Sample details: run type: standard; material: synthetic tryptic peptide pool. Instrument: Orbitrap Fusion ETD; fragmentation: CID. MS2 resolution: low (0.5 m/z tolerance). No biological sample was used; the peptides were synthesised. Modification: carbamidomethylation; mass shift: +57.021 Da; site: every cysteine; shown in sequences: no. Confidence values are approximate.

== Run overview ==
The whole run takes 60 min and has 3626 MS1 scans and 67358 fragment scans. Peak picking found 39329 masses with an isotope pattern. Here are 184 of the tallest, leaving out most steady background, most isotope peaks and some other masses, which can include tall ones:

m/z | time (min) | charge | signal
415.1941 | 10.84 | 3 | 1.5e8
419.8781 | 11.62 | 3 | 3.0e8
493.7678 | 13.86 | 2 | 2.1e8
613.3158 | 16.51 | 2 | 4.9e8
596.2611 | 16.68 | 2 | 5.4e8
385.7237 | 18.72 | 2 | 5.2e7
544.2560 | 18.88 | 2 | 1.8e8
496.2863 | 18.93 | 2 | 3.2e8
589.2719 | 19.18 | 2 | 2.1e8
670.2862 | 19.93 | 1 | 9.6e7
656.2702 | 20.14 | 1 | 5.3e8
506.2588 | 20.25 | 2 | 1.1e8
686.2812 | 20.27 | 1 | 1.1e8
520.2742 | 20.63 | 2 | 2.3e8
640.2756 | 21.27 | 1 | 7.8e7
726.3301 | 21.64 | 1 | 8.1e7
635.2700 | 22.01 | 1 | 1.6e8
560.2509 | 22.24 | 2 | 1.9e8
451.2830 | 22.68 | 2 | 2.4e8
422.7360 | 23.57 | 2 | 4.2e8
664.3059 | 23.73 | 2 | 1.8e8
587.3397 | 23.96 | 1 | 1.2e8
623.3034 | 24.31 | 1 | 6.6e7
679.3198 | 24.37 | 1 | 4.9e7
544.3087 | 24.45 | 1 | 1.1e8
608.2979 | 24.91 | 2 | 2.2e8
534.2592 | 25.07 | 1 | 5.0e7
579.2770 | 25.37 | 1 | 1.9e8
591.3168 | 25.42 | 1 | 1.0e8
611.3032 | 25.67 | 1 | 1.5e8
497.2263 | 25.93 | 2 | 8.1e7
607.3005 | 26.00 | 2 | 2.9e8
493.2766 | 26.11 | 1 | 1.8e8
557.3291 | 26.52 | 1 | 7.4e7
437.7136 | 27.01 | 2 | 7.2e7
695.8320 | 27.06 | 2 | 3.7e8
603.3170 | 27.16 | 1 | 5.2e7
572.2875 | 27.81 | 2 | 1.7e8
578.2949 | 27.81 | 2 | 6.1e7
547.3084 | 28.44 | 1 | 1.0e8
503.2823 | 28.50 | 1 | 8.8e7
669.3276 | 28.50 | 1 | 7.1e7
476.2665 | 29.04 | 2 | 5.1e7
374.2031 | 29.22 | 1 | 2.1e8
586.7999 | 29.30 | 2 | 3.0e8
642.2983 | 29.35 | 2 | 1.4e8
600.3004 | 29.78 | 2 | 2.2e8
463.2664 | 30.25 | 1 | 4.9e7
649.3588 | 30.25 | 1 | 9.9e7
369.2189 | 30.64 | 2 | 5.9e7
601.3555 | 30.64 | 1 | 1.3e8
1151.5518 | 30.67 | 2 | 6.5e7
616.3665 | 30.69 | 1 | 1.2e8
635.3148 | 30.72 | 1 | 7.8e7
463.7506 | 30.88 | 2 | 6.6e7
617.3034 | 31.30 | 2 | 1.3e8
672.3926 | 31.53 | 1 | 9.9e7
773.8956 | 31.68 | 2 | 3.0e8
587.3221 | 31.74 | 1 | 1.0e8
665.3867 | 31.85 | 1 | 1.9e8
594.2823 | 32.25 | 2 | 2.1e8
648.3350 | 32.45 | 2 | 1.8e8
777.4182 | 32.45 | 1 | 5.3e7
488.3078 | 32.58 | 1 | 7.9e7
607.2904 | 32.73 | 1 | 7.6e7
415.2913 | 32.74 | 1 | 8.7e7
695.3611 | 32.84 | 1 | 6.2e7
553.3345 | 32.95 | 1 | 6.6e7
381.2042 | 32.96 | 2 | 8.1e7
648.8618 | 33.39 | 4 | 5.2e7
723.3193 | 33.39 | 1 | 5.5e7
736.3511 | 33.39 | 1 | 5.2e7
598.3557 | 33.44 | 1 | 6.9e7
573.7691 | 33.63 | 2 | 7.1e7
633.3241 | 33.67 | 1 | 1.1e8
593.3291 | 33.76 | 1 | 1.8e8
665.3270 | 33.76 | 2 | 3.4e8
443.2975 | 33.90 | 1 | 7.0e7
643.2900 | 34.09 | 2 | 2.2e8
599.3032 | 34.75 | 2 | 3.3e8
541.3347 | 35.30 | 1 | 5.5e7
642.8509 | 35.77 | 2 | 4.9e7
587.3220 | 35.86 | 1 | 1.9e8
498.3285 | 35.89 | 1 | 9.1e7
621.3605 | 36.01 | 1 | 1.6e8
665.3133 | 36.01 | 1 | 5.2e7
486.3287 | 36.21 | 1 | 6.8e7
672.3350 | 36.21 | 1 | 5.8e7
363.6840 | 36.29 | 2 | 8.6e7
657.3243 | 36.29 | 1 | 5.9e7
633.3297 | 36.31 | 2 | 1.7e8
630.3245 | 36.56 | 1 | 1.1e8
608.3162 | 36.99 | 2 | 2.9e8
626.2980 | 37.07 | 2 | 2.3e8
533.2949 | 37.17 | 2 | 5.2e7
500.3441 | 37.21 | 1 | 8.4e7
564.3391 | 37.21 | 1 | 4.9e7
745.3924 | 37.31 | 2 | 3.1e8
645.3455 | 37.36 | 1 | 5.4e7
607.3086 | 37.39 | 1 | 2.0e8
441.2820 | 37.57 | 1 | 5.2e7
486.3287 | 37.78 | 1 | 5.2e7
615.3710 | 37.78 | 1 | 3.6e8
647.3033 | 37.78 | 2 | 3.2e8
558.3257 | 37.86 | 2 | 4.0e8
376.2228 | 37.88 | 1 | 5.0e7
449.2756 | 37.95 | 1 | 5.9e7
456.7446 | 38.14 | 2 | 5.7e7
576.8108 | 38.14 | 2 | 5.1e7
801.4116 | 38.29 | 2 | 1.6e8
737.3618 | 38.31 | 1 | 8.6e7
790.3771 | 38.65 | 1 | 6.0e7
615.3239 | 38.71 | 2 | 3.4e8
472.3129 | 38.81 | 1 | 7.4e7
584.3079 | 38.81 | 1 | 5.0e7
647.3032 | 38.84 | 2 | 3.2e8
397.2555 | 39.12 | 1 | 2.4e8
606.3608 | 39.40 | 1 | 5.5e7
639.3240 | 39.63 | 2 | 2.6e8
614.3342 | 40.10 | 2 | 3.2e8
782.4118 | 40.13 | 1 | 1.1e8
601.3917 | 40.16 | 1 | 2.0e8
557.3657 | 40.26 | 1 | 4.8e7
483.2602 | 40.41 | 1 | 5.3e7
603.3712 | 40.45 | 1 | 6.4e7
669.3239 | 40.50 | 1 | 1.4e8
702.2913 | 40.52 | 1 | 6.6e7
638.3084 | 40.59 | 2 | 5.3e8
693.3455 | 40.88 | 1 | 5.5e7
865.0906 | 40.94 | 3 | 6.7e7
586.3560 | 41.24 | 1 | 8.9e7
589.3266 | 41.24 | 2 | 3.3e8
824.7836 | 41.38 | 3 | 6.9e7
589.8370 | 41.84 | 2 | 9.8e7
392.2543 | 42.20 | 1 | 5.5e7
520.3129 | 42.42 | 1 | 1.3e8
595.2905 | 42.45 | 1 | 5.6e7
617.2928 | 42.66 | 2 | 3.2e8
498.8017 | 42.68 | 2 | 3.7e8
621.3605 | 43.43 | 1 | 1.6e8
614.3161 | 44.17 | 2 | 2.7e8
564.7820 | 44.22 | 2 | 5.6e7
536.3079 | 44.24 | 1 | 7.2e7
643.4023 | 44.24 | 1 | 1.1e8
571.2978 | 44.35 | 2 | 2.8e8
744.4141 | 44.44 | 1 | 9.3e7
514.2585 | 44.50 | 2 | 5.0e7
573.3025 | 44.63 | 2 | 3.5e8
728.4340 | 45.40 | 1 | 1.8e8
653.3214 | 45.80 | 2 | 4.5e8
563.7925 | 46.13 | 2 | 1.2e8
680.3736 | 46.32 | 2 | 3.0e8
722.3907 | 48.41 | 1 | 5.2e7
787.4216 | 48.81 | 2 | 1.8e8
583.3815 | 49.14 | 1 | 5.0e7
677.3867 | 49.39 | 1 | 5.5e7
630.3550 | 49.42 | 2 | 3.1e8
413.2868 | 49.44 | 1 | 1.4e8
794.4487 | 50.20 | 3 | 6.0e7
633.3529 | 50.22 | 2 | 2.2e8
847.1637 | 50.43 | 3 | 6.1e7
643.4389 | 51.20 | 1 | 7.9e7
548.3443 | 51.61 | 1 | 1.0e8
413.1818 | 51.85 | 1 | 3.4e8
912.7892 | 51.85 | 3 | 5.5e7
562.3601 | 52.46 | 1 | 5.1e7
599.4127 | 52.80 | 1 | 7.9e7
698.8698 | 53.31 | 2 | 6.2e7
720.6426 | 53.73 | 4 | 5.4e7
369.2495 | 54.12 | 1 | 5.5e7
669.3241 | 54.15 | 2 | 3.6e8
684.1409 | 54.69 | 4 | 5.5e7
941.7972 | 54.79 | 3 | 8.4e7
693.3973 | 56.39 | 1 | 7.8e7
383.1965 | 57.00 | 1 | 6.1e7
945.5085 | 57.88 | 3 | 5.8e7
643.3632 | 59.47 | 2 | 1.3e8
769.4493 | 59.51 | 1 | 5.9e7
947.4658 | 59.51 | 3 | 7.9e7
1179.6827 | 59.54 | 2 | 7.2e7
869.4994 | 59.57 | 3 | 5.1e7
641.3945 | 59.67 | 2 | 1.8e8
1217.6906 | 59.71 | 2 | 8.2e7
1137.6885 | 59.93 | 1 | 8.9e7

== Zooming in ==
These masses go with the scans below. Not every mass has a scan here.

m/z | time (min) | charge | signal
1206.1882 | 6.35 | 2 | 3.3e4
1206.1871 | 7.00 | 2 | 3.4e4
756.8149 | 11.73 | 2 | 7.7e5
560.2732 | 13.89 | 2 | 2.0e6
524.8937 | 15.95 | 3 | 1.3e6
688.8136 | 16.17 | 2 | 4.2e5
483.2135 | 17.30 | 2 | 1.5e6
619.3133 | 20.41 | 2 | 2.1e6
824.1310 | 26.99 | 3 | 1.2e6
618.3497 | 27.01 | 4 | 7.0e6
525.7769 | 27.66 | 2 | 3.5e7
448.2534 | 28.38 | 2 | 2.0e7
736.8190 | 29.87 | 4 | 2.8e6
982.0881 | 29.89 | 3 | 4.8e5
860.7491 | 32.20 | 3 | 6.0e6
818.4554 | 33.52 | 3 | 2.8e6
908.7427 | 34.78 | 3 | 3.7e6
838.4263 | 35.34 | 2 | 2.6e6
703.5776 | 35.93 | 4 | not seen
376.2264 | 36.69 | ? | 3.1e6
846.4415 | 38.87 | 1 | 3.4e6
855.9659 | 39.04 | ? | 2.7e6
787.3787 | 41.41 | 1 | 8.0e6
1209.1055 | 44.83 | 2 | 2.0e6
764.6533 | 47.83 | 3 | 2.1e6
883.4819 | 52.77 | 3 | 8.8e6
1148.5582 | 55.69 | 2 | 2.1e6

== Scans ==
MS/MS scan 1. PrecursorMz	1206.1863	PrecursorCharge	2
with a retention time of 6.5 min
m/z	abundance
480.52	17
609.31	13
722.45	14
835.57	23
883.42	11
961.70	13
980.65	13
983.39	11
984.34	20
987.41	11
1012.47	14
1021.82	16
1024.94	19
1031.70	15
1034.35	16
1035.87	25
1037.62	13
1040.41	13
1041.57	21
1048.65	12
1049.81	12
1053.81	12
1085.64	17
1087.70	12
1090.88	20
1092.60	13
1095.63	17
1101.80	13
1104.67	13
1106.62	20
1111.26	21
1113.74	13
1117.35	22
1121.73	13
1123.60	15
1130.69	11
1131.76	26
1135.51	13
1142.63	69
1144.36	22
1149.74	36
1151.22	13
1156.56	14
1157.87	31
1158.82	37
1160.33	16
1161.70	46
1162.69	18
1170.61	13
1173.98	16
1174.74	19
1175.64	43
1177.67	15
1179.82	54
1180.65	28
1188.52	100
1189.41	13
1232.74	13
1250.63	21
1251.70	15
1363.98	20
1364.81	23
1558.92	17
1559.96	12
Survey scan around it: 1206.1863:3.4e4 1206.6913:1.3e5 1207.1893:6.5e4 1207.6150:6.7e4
Proposed sequence: AAAPLAAGALQLLAGSTVLLEAYAR
Chance of being right: 90%
Identified fragments: 480.52: y4; 609.31: y5; 722.45: y6; 835.57: y7; 1035.87: y9; 1179.82: y11; 1250.63: y12; 1363.98: y13; 1135.51: y23++; 1048.65: b12; 1161.70: b13; 1104.67: y10-H2O; 1031.70: b12-NH3; 1558.92: b18-H2O; 1232.74: b14 or y12-H2O; 1162.69: b13 13C; 1180.65: y11 13C; 1251.70: y12 13C

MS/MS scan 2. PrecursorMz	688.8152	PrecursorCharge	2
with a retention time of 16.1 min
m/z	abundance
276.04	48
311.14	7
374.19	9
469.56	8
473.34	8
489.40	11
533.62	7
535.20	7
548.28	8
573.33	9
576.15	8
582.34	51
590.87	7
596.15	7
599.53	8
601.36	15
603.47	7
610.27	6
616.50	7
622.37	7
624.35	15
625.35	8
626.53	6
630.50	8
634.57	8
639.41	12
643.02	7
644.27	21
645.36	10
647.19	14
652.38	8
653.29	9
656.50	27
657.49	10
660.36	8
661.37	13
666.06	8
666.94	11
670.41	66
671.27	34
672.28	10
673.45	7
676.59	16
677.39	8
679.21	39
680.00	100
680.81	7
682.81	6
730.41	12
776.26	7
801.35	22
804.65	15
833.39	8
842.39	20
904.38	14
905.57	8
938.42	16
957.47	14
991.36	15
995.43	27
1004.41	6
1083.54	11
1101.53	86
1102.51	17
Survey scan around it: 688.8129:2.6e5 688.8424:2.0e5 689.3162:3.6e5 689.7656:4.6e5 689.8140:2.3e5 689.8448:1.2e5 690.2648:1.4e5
Proposed sequence: GSQLSARAADGSPC
Chance of being right: 99%
Identified fragments: 276.04: y2; 535.20: y5; 833.39: y8; 904.38: y9; 991.36: y10; 660.36: y13++; 473.34: b5; 842.39: b9; 957.47: b10; 1101.53: b12; 1083.54: b12-H2O; 680.00: precursor-H2O++; 905.57: y9 13C; 1102.51: b12 13C

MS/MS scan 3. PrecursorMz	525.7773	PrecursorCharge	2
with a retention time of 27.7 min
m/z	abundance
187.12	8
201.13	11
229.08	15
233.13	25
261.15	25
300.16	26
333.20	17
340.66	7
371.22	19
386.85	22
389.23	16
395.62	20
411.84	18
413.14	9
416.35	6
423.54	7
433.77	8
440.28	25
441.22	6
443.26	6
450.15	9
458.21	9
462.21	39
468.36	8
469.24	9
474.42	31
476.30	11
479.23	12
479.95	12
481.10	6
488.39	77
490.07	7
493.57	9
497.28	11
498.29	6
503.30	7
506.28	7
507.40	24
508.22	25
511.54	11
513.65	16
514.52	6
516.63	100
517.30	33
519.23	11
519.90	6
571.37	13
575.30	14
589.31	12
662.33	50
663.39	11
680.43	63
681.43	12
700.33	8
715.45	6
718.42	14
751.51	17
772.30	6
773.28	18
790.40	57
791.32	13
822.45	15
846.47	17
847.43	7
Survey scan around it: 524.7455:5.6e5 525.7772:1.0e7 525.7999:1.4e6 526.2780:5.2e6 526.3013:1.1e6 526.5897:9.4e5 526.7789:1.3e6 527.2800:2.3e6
Proposed sequence: LFQSIEKEG
Chance of being right: 99%
Identified fragments: 333.20: y3; 462.21: y4; 575.30: y5; 662.33: y6; 790.40: y7; 469.24: y8++; 261.15: b2; 389.23: b3; 476.30: b4; 589.31: b5; 718.42: b6; 846.47: b7; 488.39: b8++; 772.30: y7-H2O; 371.22: b3-H2O; 458.21: b4-H2O; 571.37: b5-H2O; 700.33: b6-H2O; 233.13: a2; 516.63: precursor-H2O++; 663.39: y6 13C; 791.32: y7 13C; 847.43: b7 13C

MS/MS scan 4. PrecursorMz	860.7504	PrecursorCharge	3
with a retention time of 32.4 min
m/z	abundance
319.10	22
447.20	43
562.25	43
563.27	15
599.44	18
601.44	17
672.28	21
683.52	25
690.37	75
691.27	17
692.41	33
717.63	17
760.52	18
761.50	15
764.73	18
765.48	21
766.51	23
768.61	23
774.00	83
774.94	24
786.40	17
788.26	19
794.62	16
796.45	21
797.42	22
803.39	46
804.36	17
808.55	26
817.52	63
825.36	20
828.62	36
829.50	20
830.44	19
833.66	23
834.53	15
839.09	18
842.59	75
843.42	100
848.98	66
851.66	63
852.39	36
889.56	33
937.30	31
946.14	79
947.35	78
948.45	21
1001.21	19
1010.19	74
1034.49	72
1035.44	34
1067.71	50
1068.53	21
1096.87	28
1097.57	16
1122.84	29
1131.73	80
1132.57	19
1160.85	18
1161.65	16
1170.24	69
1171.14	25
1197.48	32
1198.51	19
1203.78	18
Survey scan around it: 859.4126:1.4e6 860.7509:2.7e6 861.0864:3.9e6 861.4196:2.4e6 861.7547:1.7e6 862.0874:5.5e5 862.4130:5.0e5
Proposed sequence: LQPVHSPSSSLSYYSSGLQDGAGSR
Chance of being right: 90%
Identified fragments: 319.10: y3; 447.20: y5; 562.25: y6; 690.37: y7; 803.39: y8; 1034.49: y11; 1197.48: y12; 599.44: y12++; 1170.24: y23++; 692.41: b13++; 774.00: b14++; 817.52: b15++; 889.56: b17++; 946.14: b18++; 1010.19: b19++; 1067.71: b20++; 1131.73: b22++; 1203.78: b24++; 786.40: y8-NH3; 683.52: b13-H2O++; 808.55: b15-H2O++; 1001.21: b19-H2O++; 563.27: y6 13C; 691.27: y7 13C; 804.36: y8 13C; 1035.44: y11 13C; 1198.51: y12 13C

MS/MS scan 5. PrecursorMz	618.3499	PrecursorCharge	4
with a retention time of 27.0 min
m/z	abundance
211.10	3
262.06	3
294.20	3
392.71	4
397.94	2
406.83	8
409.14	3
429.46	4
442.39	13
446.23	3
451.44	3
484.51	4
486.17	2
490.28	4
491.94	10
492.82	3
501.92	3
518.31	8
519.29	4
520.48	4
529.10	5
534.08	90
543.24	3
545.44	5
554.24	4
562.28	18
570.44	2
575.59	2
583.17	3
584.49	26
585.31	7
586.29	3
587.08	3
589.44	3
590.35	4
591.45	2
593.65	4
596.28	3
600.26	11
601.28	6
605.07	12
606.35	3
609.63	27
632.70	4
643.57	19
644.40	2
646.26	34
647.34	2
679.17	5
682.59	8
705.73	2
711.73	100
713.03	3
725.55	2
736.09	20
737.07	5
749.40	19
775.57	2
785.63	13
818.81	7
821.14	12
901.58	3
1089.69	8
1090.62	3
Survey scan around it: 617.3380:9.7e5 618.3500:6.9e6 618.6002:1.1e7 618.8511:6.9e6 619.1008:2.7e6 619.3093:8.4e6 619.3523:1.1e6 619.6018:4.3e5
Proposed sequence: QPIPVASHAVGQPVSTGGQTLVAKK
Chance of being right: 99%
Identified fragments: 643.57: y13++; 736.09: y15++; 821.14: y17++; 646.26: y20+++; 711.73: y22+++; 749.40: y23+++; 606.35: b6; 491.94: b10-H2O++; 584.49: b12-H2O++; 442.39: b9-H2O++ or y9-H2O++; 518.31: b5-NH3 or y16-H2O+++; 785.63: y16++ or b16++

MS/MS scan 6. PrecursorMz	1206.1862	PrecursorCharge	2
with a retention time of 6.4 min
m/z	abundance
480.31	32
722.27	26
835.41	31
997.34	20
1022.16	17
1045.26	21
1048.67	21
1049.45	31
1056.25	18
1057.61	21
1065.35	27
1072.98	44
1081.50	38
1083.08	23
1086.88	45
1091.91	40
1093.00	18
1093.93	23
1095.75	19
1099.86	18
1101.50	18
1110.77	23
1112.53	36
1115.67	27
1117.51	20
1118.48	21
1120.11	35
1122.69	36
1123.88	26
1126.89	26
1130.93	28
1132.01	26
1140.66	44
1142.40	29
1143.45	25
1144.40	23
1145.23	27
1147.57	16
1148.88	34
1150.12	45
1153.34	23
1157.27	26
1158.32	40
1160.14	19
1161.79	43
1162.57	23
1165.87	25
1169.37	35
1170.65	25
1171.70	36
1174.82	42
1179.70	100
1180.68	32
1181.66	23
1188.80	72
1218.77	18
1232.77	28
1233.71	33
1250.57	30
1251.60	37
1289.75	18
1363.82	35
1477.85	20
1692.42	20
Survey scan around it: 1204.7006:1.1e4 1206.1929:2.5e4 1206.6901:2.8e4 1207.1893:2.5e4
Same precursor as scan 1 and at about the same time. Shared peaks include that scan's b12, b13, y4, y7, y11 and y13.
Proposed sequence: AAAPLAAGALQLLAGSTVLLEAYAR
Chance of being right: 90%
Identified fragments: 480.31: y4; 835.41: y7; 1122.69: y10; 1179.70: y11; 1363.82: y13; 1099.86: y22++; 1170.65: y24++; 1048.67: b12; 1161.79: b13; 1232.77: b14; 1289.75: b15; 1477.85: b17; 1123.88: y10 13C; 1180.68: y11 13C

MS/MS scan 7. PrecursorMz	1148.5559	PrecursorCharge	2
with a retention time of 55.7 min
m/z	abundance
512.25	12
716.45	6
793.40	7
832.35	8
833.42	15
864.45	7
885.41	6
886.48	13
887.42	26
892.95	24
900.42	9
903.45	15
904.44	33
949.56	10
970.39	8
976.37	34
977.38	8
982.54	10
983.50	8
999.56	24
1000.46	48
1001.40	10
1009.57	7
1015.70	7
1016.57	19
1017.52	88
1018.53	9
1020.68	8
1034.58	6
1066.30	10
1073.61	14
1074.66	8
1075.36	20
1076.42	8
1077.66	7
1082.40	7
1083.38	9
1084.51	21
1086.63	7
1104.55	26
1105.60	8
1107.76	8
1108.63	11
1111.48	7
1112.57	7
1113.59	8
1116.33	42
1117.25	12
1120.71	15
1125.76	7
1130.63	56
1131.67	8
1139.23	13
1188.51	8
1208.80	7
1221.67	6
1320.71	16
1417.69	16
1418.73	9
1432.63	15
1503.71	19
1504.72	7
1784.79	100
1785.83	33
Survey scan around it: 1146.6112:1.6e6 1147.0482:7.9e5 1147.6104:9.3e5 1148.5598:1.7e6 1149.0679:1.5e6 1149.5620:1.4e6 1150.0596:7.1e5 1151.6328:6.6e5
Proposed sequence: LVDAIPALADELVM[Oxidation]EHGNLME
Chance of being right: 50%
Close rivals: LVDAIPALADELVMEHGNLM[Oxidation]E [35%]
Identified fragments for the first candidate: 976.37: y8; 1075.36: y9; 1188.51: y10; 1432.63: y12; 1503.71: y13; 1784.79: y16; 892.95: y16++; 949.56: y17++; 512.25: b5; 793.40: b8; 864.45: b9; 1108.63: b11; 1221.67: b12; 1320.71: b13; 1009.57: b19++; 1000.46: b19-H2O++; 977.38: y8 13C; 1076.42: y9 13C; 1504.72: y13 13C; 1785.83: y16 13C

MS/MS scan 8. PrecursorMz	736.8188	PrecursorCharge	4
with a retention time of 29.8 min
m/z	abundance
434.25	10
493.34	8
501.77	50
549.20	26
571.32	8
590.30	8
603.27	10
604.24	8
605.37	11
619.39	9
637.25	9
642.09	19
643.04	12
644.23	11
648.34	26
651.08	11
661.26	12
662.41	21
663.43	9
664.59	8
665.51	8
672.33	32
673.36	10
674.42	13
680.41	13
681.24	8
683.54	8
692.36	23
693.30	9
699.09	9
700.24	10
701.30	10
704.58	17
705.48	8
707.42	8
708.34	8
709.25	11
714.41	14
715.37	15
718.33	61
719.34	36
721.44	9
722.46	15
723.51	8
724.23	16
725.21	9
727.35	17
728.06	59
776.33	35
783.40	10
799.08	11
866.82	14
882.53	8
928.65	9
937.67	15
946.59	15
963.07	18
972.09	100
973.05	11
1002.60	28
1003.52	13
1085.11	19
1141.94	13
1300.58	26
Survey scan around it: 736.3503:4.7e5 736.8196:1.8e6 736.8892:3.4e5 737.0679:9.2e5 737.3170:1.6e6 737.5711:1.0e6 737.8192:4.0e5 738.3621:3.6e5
Proposed sequence: CGECGKTFIQCSHFTEPENIDTGEK
Chance of being right: 99%
Identified fragments: 434.25: y4; 549.20: y5; 662.41: y6; 776.33: y7; 1002.60: y9; 501.77: y9++; 882.53: y15++; 946.59: y16++; 718.33: y18+++; 692.36: b6; 783.40: b13++; 972.09: b16++; 1085.11: b18++; 1141.94: b19++; 663.43: y6 13C; 693.30: b6 13C; 1003.52: y9 13C

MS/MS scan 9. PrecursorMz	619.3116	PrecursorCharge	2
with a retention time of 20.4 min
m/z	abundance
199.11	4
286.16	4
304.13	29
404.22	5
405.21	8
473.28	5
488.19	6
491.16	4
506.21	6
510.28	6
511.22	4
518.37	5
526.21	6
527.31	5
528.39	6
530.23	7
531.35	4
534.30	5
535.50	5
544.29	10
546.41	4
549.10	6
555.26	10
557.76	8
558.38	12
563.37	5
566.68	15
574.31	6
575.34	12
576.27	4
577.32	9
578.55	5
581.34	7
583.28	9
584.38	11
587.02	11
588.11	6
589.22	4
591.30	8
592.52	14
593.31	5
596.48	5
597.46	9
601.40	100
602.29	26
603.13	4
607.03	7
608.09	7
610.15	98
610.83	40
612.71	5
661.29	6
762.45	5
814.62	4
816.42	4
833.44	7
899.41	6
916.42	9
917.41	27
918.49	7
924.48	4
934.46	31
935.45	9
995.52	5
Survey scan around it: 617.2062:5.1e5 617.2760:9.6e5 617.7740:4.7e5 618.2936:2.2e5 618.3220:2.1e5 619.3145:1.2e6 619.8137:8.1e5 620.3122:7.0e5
Proposed sequence: QNAPHITATPTS
Chance of being right: 99%
Identified fragments: 304.13: y3; 405.21: y4; 577.32: y6; 924.48: y9; 995.52: y10; 555.26: y11++; 661.29: b6; 762.45: b7; 833.44: b8; 934.46: b9; 530.23: b5-H2O; 816.42: b8-NH3; 916.42: b9-H2O; 917.41: b9-NH3; 610.15: precursor-H2O++; 918.49: b9-NH3 13C; 935.45: b9 13C

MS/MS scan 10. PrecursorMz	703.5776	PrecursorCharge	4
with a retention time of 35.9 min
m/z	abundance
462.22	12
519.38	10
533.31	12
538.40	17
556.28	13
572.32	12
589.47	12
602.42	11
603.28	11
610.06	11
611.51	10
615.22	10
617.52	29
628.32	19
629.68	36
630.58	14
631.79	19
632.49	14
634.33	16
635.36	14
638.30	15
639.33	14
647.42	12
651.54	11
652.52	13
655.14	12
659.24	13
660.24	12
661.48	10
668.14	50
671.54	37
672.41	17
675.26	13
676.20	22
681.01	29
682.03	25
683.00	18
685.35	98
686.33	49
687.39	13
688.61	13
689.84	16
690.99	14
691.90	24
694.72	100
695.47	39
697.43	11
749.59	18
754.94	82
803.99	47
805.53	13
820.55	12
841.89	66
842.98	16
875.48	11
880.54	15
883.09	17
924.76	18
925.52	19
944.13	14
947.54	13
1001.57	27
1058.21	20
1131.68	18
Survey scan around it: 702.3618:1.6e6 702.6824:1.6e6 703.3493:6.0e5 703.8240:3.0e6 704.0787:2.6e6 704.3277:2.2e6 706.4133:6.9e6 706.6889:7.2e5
Proposed sequence: CQNFFIDSCAAHGPPTFVKDSAVDK
Chance of being right: 99%
Identified fragments: 519.38: y5; 634.33: y6; 652.52: y12++; 681.01: y13++; 749.59: y14++; 820.55: y16++; 944.13: y18++; 629.68: y18+++; 1001.57: y19++; 668.14: y19+++; 1058.21: y20++; 1131.68: y21++; 841.89: y23+++; 697.43: b5; 925.52: b7; 754.94: b13++ or y21+++

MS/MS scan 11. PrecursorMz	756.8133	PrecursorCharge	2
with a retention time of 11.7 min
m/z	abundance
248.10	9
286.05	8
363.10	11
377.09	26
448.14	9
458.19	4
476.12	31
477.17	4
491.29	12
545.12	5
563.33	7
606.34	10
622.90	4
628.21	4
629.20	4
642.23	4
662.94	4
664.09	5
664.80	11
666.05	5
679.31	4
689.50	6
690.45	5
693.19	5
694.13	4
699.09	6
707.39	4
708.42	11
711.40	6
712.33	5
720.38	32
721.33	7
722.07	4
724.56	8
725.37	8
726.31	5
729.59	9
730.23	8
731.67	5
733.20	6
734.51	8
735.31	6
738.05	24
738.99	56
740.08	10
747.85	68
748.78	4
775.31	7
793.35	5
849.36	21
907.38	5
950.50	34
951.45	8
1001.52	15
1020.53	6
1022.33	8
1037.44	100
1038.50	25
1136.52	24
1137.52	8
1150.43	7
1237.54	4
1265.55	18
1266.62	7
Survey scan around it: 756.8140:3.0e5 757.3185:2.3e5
Proposed sequence: SCEVSTENDQSTR
Chance of being right: 99%
Identified fragments: 363.10: y3; 491.29: y4; 606.34: y5; 720.38: y6; 849.36: y7; 950.50: y8; 1037.44: y9; 1136.52: y10; 1265.55: y11; 248.10: b2; 377.09: b3; 476.12: b4; 563.33: b5; 793.35: b7; 907.38: b8; 1022.33: b9; 1150.43: b10; 1237.54: b11; 458.19: b4-H2O; 545.12: b5-H2O; 775.31: b7-H2O; 448.14: a4; 747.85: precursor-H2O++; 477.17: b4 13C; 721.33: y6 13C; 951.45: y8 13C; 1038.50: y9 13C; 1137.52: y10 13C; 1266.62: y11 13C

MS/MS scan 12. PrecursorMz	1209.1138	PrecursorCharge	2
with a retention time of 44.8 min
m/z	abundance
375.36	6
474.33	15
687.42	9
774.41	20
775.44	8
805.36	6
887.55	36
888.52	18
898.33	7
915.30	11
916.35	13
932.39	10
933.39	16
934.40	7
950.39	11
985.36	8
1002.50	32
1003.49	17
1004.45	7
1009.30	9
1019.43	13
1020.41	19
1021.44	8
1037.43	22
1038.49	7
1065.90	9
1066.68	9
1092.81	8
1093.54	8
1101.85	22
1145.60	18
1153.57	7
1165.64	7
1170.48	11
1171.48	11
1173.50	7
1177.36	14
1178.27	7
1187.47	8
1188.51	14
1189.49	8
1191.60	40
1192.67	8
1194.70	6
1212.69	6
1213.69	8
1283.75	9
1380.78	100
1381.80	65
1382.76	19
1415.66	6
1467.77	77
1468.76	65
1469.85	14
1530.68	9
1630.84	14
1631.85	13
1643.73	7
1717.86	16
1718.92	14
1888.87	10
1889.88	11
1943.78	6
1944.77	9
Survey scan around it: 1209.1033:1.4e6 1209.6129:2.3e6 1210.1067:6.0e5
Proposed sequence: SQANQGNSYSPAPLDLSNVVLSR
Chance of being right: 90%
Identified fragments: 375.36: y3; 474.33: y4; 687.42: y6; 774.41: y7; 887.55: y8; 1002.50: y9; 1212.69: y11; 1283.75: y12; 1380.78: y13; 1467.77: y14; 1630.84: y15; 1717.86: y16; 916.35: y17++; 1888.87: y18; 1065.90: y20++; 1101.85: y21++; 1165.64: y22++; 950.39: b9; 1037.43: b10; 1415.66: b14; 1530.68: b15; 1643.73: b16; 1943.78: b19; 1194.70: y11-H2O; 932.39: b9-H2O; 933.39: b9-NH3; 1019.43: b10-H2O; 1020.41: b10-NH3; 1187.47: b12-H2O; 1188.51: b12-NH3; 1009.30: a10 or y19++; 775.44: y7 13C; 888.52: y8 13C; 934.40: b9-NH3 13C; 1003.49: y9 13C; 1021.44: b10-NH3 13C; 1038.49: b10 13C; 1189.49: b12-NH3 13C; 1381.80: y13 13C; 1468.76: y14 13C; 1631.85: y15 13C; 1718.92: y16 13C; 1889.88: y18 13C

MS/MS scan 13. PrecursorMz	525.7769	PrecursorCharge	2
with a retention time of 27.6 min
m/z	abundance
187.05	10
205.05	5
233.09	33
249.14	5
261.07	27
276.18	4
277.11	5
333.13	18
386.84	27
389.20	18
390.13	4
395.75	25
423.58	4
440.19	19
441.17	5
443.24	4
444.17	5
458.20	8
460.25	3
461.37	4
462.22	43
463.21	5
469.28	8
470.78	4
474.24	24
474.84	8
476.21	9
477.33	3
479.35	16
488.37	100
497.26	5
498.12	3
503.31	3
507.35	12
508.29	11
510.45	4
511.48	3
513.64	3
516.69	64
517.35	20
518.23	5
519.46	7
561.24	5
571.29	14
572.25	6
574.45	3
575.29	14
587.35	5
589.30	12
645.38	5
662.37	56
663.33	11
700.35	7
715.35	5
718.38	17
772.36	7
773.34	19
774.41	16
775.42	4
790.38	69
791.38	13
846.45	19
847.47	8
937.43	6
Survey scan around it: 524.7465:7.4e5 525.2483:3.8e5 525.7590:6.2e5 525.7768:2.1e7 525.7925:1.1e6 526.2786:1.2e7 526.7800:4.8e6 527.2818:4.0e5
Same precursor as scan 3 and at about the same time. Shared peaks include that scan's b7, b8++, y3, y4, y5, y6, y7 and y8++.
Proposed sequence: LFQSIEKEG
Chance of being right: 99%
Identified fragments: 205.05: y2; 333.13: y3; 462.22: y4; 575.29: y5; 662.37: y6; 790.38: y7; 395.75: y7++; 937.43: y8; 469.28: y8++; 261.07: b2; 389.20: b3; 476.21: b4; 589.30: b5; 718.38: b6; 846.45: b7; 488.37: b8++; 187.05: y2-H2O; 444.17: y4-H2O; 645.38: y6-NH3; 772.36: y7-H2O; 773.34: y7-NH3; 386.84: y7-H2O++; 458.20: b4-H2O; 571.29: b5-H2O; 700.35: b6-H2O; 233.09: a2; 516.69: precursor-H2O++; 390.13: b3 13C; 463.21: y4 13C; 477.33: b4 13C; 663.33: y6 13C; 791.38: y7 13C; 847.47: b7 13C

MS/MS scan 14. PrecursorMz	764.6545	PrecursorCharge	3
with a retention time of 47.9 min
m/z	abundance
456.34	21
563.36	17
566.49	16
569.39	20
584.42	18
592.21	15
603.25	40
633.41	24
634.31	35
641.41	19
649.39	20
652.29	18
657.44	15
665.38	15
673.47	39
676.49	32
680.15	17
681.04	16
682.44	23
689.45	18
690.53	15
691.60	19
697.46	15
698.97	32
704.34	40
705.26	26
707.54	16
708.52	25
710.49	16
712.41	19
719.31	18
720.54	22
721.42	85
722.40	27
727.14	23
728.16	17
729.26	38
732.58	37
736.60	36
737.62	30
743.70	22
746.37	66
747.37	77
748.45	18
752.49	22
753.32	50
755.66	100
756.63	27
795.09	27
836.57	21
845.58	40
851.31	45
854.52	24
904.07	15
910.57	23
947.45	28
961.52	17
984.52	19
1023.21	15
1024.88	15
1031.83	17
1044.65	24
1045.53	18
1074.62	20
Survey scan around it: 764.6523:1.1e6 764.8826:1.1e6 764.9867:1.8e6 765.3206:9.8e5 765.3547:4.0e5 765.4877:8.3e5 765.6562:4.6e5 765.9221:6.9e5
Proposed sequence: DFAHVFTEYGNCFTFNHGE
Chance of being right: 99%
Identified fragments: 456.34: y4; 603.25: y5; 704.34: y6; 851.31: y7; 563.36: y9++; 673.47: y11++; 947.45: b8; 584.42: b10++; 641.41: b11++; 721.42: b12++; 795.09: b13++; 845.58: b14++; 1044.65: b17++

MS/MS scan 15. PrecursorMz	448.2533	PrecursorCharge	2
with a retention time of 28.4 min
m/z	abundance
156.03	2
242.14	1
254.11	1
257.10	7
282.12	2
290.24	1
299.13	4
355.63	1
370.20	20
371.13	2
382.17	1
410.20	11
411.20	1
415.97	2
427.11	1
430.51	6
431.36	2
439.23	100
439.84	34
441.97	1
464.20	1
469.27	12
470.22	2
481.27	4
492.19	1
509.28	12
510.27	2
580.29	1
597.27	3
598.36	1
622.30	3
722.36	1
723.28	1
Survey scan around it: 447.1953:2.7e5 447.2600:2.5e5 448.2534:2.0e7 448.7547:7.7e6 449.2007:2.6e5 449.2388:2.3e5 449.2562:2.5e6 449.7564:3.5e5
Proposed sequence: QGLQVLTH
Chance of being right: 99%
Identified fragments: 156.03: y1; 257.10: y2; 370.20: y3; 469.27: y4; 597.27: y5; 299.13: b3; 282.12: b3-NH3; 410.20: b4-NH3; 509.28: b5-NH3; 622.30: b6-NH3; 439.23: precursor-H2O++; 371.13: y3 13C; 411.20: b4-NH3 13C; 470.22: y4 13C; 510.27: b5-NH3 13C; 598.36: y5 13C

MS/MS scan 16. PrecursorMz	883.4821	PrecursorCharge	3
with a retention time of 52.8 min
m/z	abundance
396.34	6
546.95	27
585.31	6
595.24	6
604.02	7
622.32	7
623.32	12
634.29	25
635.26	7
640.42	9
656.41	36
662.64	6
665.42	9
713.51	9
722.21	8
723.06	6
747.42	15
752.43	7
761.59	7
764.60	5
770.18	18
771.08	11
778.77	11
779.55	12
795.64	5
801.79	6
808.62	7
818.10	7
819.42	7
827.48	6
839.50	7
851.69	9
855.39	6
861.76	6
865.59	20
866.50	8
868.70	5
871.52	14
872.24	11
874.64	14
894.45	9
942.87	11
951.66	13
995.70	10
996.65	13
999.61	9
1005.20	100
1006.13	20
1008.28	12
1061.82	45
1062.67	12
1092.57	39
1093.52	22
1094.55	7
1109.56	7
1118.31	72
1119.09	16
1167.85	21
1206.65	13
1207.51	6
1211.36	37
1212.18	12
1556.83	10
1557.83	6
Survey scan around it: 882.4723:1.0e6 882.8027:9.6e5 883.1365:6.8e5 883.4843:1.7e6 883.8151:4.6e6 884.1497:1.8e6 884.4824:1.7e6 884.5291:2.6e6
Proposed sequence: LNSVLLPLLHNDLNPTFLPESSSK
Chance of being right: 99%
Identified fragments: 634.29: y6; 747.42: y7; 894.45: y8; 995.70: y9; 1092.57: y10; 546.95: y10++; 1206.65: y11; 604.02: y11++; 1005.20: y18++; 1061.82: y19++; 1118.31: y20++; 1167.85: y21++; 1211.36: y22++; 640.42: b6; 665.42: b12++; 722.21: b13++; 1556.83: b14; 827.48: b15++; 951.66: b17++; 1008.28: b18++; 396.34: b4-H2O; 622.32: b6-H2O; 623.32: b6-NH3; 656.41: b12-H2O++; 770.18: b14-H2O++; 778.77: b14++ or y21+++; 635.26: y6 13C; 1093.52: y10 13C; 1207.51: y11 13C; 1557.83: b14 13C

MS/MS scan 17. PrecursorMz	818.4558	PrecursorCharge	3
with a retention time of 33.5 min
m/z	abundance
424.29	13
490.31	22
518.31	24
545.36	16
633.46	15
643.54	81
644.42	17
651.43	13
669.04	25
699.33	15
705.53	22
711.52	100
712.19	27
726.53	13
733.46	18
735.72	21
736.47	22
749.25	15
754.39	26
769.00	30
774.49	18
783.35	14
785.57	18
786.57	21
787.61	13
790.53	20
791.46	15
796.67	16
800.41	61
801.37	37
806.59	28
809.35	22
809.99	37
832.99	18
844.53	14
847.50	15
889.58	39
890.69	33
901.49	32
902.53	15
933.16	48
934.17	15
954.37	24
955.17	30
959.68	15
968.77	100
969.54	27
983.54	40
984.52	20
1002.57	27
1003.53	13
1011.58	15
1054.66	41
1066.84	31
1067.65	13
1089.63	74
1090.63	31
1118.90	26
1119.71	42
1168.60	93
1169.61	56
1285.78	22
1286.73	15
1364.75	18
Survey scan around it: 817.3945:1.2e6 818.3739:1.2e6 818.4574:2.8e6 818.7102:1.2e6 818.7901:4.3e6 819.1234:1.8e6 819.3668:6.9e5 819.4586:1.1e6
Compared with scan 5, this peptide measures about 17.02 Da lighter. Shared peaks include scan 5's y13++, y22+++ and y23+++.
Proposed sequence: [Gln->pyro-Glu]-QPIPVASHAVGQPVSTGGQTLVAKK
Chance of being right: 99%
Identified fragments: 844.53: y8; 901.49: y9; 1002.57: y10; 1089.63: y11; 545.36: y11++; 1285.78: y13; 643.54: y13++; 785.57: y16++; 889.58: y18++; 933.16: y19++; 968.77: y20++; 1066.84: y22++; 711.52: y22+++; 749.25: y23+++; 518.31: b5; 983.54: b10; 1168.60: b12; 633.46: b13++; 1364.75: b14; 726.53: b15++; 1054.66: b22++; 959.68: y20-H2O++; 490.31: a5; 902.53: y9 13C; 1003.53: y10 13C; 1090.63: y11 13C; 1169.61: b12 13C; 1286.73: y13 13C

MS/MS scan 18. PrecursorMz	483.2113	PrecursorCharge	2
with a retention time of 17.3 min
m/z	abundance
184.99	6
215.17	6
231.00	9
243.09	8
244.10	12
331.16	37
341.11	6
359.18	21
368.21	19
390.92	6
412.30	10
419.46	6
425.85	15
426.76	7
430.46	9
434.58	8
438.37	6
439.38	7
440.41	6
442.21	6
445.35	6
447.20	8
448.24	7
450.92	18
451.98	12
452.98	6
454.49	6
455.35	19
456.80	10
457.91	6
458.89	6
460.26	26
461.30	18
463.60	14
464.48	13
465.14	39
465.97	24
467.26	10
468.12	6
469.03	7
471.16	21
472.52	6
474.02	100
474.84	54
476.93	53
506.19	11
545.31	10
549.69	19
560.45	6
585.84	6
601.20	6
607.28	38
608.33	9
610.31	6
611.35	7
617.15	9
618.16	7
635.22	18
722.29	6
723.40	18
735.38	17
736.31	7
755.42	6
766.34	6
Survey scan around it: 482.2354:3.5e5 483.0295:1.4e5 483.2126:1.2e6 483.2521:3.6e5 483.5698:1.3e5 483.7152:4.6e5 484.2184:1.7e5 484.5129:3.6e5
Proposed sequence: DDQFESPK
Chance of being right: 90%
Identified fragments: 244.10: y2; 460.26: y4; 607.28: y5; 735.38: y6; 368.21: y6++; 425.85: y7++; 231.00: b2; 359.18: b3; 506.19: b4; 635.22: b5; 722.29: b6; 442.21: y4-H2O; 341.11: b3-H2O; 617.15: b5-H2O; 331.16: y3 or a3; 474.02: precursor-H2O++; 608.33: y5 13C; 736.31: y6 13C

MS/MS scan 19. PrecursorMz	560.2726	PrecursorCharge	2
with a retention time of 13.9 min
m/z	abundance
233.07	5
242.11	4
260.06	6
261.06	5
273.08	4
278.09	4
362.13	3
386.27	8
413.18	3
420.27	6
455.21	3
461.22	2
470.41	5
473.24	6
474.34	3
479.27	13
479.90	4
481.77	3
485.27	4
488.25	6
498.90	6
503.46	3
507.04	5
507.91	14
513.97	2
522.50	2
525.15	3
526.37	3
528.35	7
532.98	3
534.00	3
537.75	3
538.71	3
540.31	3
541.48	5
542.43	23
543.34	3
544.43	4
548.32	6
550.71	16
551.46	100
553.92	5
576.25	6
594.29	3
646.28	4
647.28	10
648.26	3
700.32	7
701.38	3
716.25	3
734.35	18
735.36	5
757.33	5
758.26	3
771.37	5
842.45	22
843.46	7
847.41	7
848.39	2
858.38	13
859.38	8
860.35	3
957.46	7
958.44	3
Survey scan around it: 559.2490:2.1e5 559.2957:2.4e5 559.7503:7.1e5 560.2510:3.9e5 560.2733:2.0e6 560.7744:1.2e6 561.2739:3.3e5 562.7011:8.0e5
Relative to scan 2, the neutral mass is about 257.09 Da lighter. Recurring here: that scan's b5 and b9. Shifted by that mass: scan 2's b10 to 700.32 (b7 here), y5 to 278.09 (y3 here), y8 to 576.25 (y6 here), y9 to 647.28 (y7 here), y10 to 734.35 (y8 here).
Proposed sequence: GSQLSARAADGS
Chance of being right: 99%
Identified fragments: 278.09: y3; 420.27: y5; 576.25: y6; 647.28: y7; 734.35: y8; 847.41: y9; 273.08: b3; 386.27: b4; 473.24: b5; 700.32: b7; 771.37: b8; 842.45: b9; 507.91: b11++; 260.06: y3-H2O; 455.21: b5-H2O; 479.27: b10++ or y10-H2O++; 551.46: precursor-H2O++; 648.26: y7 13C; 701.38: b7 13C; 735.36: y8 13C; 843.46: b9 13C; 848.39: y9 13C

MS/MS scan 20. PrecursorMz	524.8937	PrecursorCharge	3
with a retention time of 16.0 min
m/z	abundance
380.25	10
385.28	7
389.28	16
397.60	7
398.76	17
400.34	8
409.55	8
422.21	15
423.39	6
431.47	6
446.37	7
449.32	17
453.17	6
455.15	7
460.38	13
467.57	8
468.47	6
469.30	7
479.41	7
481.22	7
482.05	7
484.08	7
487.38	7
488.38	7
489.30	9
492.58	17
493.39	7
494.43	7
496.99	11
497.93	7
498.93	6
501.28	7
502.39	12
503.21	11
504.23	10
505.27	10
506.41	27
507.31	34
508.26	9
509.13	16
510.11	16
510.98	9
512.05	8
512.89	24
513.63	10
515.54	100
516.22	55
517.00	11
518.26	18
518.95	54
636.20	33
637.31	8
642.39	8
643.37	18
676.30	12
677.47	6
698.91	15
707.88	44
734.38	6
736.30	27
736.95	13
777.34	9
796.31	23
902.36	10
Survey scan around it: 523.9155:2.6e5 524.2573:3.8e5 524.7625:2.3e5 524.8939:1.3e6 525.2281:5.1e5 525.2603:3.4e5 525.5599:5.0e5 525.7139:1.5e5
Proposed sequence: TGEKPYTCDVCDK
Chance of being right: 99%
Identified fragments: 422.21: y3; 636.20: y5; 796.31: y6; 398.76: y6++; 449.32: y7++; 643.37: y10++; 707.88: y11++; 736.30: y12++; 676.30: b6; 777.34: b7; 389.28: b7++; 469.30: b8++; 380.25: b7-H2O++; 460.38: b8-H2O++; 518.95: precursor-H2O+++; 637.31: y5 13C; 677.47: b6 13C

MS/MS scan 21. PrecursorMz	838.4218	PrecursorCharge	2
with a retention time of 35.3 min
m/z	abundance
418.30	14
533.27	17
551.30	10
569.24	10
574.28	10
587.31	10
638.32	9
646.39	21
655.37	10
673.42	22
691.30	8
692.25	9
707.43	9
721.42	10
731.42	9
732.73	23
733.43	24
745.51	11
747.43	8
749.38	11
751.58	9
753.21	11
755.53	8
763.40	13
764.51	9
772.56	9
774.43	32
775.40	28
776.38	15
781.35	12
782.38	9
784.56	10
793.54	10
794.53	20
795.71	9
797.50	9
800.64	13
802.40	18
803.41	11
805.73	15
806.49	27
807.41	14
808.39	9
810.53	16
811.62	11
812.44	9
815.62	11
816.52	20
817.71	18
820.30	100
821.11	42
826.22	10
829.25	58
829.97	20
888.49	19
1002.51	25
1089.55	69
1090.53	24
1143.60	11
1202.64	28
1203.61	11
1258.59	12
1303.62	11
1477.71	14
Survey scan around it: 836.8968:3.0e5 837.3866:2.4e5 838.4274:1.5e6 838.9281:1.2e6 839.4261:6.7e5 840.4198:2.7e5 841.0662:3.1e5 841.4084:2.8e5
Proposed sequence: PTSSTLSNLELDAAEK
Chance of being right: 99%
Identified fragments: 418.30: y4; 533.27: y5; 646.39: y6; 775.40: y7; 888.49: y8; 1002.51: y9; 1089.55: y10; 1202.64: y11; 1303.62: y12; 1477.71: y14; 587.31: b6; 1143.60: b11; 1258.59: b12; 569.24: b6-H2O; 829.25: precursor-H2O++; 776.38: y7 13C; 1090.53: y10 13C; 1203.61: y11 13C

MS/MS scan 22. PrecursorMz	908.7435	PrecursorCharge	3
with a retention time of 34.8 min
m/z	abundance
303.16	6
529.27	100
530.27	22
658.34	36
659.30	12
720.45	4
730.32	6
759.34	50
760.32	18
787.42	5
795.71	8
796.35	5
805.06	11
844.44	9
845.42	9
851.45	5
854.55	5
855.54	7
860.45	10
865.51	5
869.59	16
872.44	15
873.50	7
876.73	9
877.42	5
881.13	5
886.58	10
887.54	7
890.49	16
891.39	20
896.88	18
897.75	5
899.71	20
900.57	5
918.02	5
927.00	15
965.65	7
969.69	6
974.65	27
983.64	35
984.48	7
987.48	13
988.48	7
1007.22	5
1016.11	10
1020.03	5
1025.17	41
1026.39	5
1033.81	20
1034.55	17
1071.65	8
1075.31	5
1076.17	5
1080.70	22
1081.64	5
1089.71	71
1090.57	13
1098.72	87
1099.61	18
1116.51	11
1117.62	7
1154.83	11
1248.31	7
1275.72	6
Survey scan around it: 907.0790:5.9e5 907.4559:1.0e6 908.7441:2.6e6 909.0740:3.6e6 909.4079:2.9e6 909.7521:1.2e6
Proposed sequence: ETSVGTYESHSTSELEDLTEPEQR
Chance of being right: 90%
Identified fragments: 303.16: y2; 529.27: y4; 658.34: y5; 759.34: y6; 872.44: y7; 987.48: y8; 1116.51: y9; 1154.83: y20++; 805.06: b15++; 869.59: b16++; 927.00: b17++; 983.64: b18++; 1033.81: b19++; 1098.72: b20++; 1275.72: b23++; 918.02: b17-H2O++; 974.65: b18-H2O++; 1025.17: b19-H2O++; 1089.71: b20-H2O++; 530.27: y4 13C; 659.30: y5 13C; 760.32: y6 13C; 873.50: y7 13C; 988.48: y8 13C; 1117.62: y9 13C

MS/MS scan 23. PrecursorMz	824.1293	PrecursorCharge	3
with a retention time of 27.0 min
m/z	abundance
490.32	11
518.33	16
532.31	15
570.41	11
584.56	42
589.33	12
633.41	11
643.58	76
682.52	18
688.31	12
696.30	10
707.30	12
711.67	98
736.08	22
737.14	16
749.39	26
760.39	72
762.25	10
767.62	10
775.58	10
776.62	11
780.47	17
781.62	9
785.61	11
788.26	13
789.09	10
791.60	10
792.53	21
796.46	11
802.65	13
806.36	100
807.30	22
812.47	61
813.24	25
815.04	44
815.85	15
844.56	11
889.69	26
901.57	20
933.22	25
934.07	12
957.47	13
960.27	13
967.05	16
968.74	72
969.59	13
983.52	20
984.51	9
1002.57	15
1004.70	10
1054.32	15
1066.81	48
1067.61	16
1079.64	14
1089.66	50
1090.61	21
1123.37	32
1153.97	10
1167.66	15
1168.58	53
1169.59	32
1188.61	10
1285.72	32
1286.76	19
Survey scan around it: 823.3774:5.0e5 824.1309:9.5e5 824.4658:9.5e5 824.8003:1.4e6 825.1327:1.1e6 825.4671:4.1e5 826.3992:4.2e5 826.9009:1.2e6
The same neutral mass as scan 5, in a different charge state and at about the same time. Recurring here: scan 5's y13++, y15++, y22+++ and y23+++.
Proposed sequence: QPIPVASHAVGQPVSTGGQTLVAKK
Chance of being right: 99%
Identified fragments: 844.56: y8; 1002.57: y10; 1089.66: y11; 1188.61: y12; 1285.72: y13; 643.58: y13++; 707.30: y14++; 736.08: y15++; 889.69: y18++; 933.22: y19++; 968.74: y20++; 1066.81: y22++; 711.67: y22+++; 1123.37: y23++; 749.39: y23+++; 589.33: b6-NH3; 983.52: b10-NH3; 584.56: b12-H2O++; 776.62: b16-H2O++ or y16-H2O++; 785.61: b16++ or y16++; 901.57: y9 or b9; 984.51: b10-NH3 13C; 1090.61: y11 13C; 1286.76: y13 13C

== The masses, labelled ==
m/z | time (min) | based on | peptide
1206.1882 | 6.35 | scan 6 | AAAPLAAGALQLLAGSTVLLEAYAR
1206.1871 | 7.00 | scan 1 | AAAPLAAGALQLLAGSTVLLEAYAR
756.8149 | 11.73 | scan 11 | SCEVSTENDQSTR
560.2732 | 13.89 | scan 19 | GSQLSARAADGS
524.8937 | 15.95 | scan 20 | TGEKPYTCDVCDK
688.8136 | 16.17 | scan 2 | GSQLSARAADGSPC
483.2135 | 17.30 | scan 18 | DDQFESPK
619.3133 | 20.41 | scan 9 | QNAPHITATPTS
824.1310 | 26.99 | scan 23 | QPIPVASHAVGQPVSTGGQTLVAKK
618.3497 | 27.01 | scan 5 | QPIPVASHAVGQPVSTGGQTLVAKK
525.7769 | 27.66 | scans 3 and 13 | LFQSIEKEG
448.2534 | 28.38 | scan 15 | QGLQVLTH
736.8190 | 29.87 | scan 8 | CGECGKTFIQCSHFTEPENIDTGEK
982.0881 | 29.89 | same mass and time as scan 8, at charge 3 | CGECGKTFIQCSHFTEPENIDTGEK
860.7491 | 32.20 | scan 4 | LQPVHSPSSSLSYYSSGLQDGAGSR
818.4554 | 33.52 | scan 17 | [Gln->pyro-Glu]-QPIPVASHAVGQPVSTGGQTLVAKK
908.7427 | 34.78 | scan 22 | ETSVGTYESHSTSELEDLTEPEQR
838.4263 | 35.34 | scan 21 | PTSSTLSNLELDAAEK
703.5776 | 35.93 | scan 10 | CQNFFIDSCAAHGPPTFVKDSAVDK
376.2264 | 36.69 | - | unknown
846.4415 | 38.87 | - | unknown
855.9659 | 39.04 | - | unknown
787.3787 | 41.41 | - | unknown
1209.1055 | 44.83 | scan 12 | SQANQGNSYSPAPLDLSNVVLSR
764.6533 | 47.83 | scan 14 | DFAHVFTEYGNCFTFNHGE
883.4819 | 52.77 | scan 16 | LNSVLLPLLHNDLNPTFLPESSSK
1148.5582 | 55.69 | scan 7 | LVDAIPALADELVM[Oxidation]EHGNLME (site uncertain)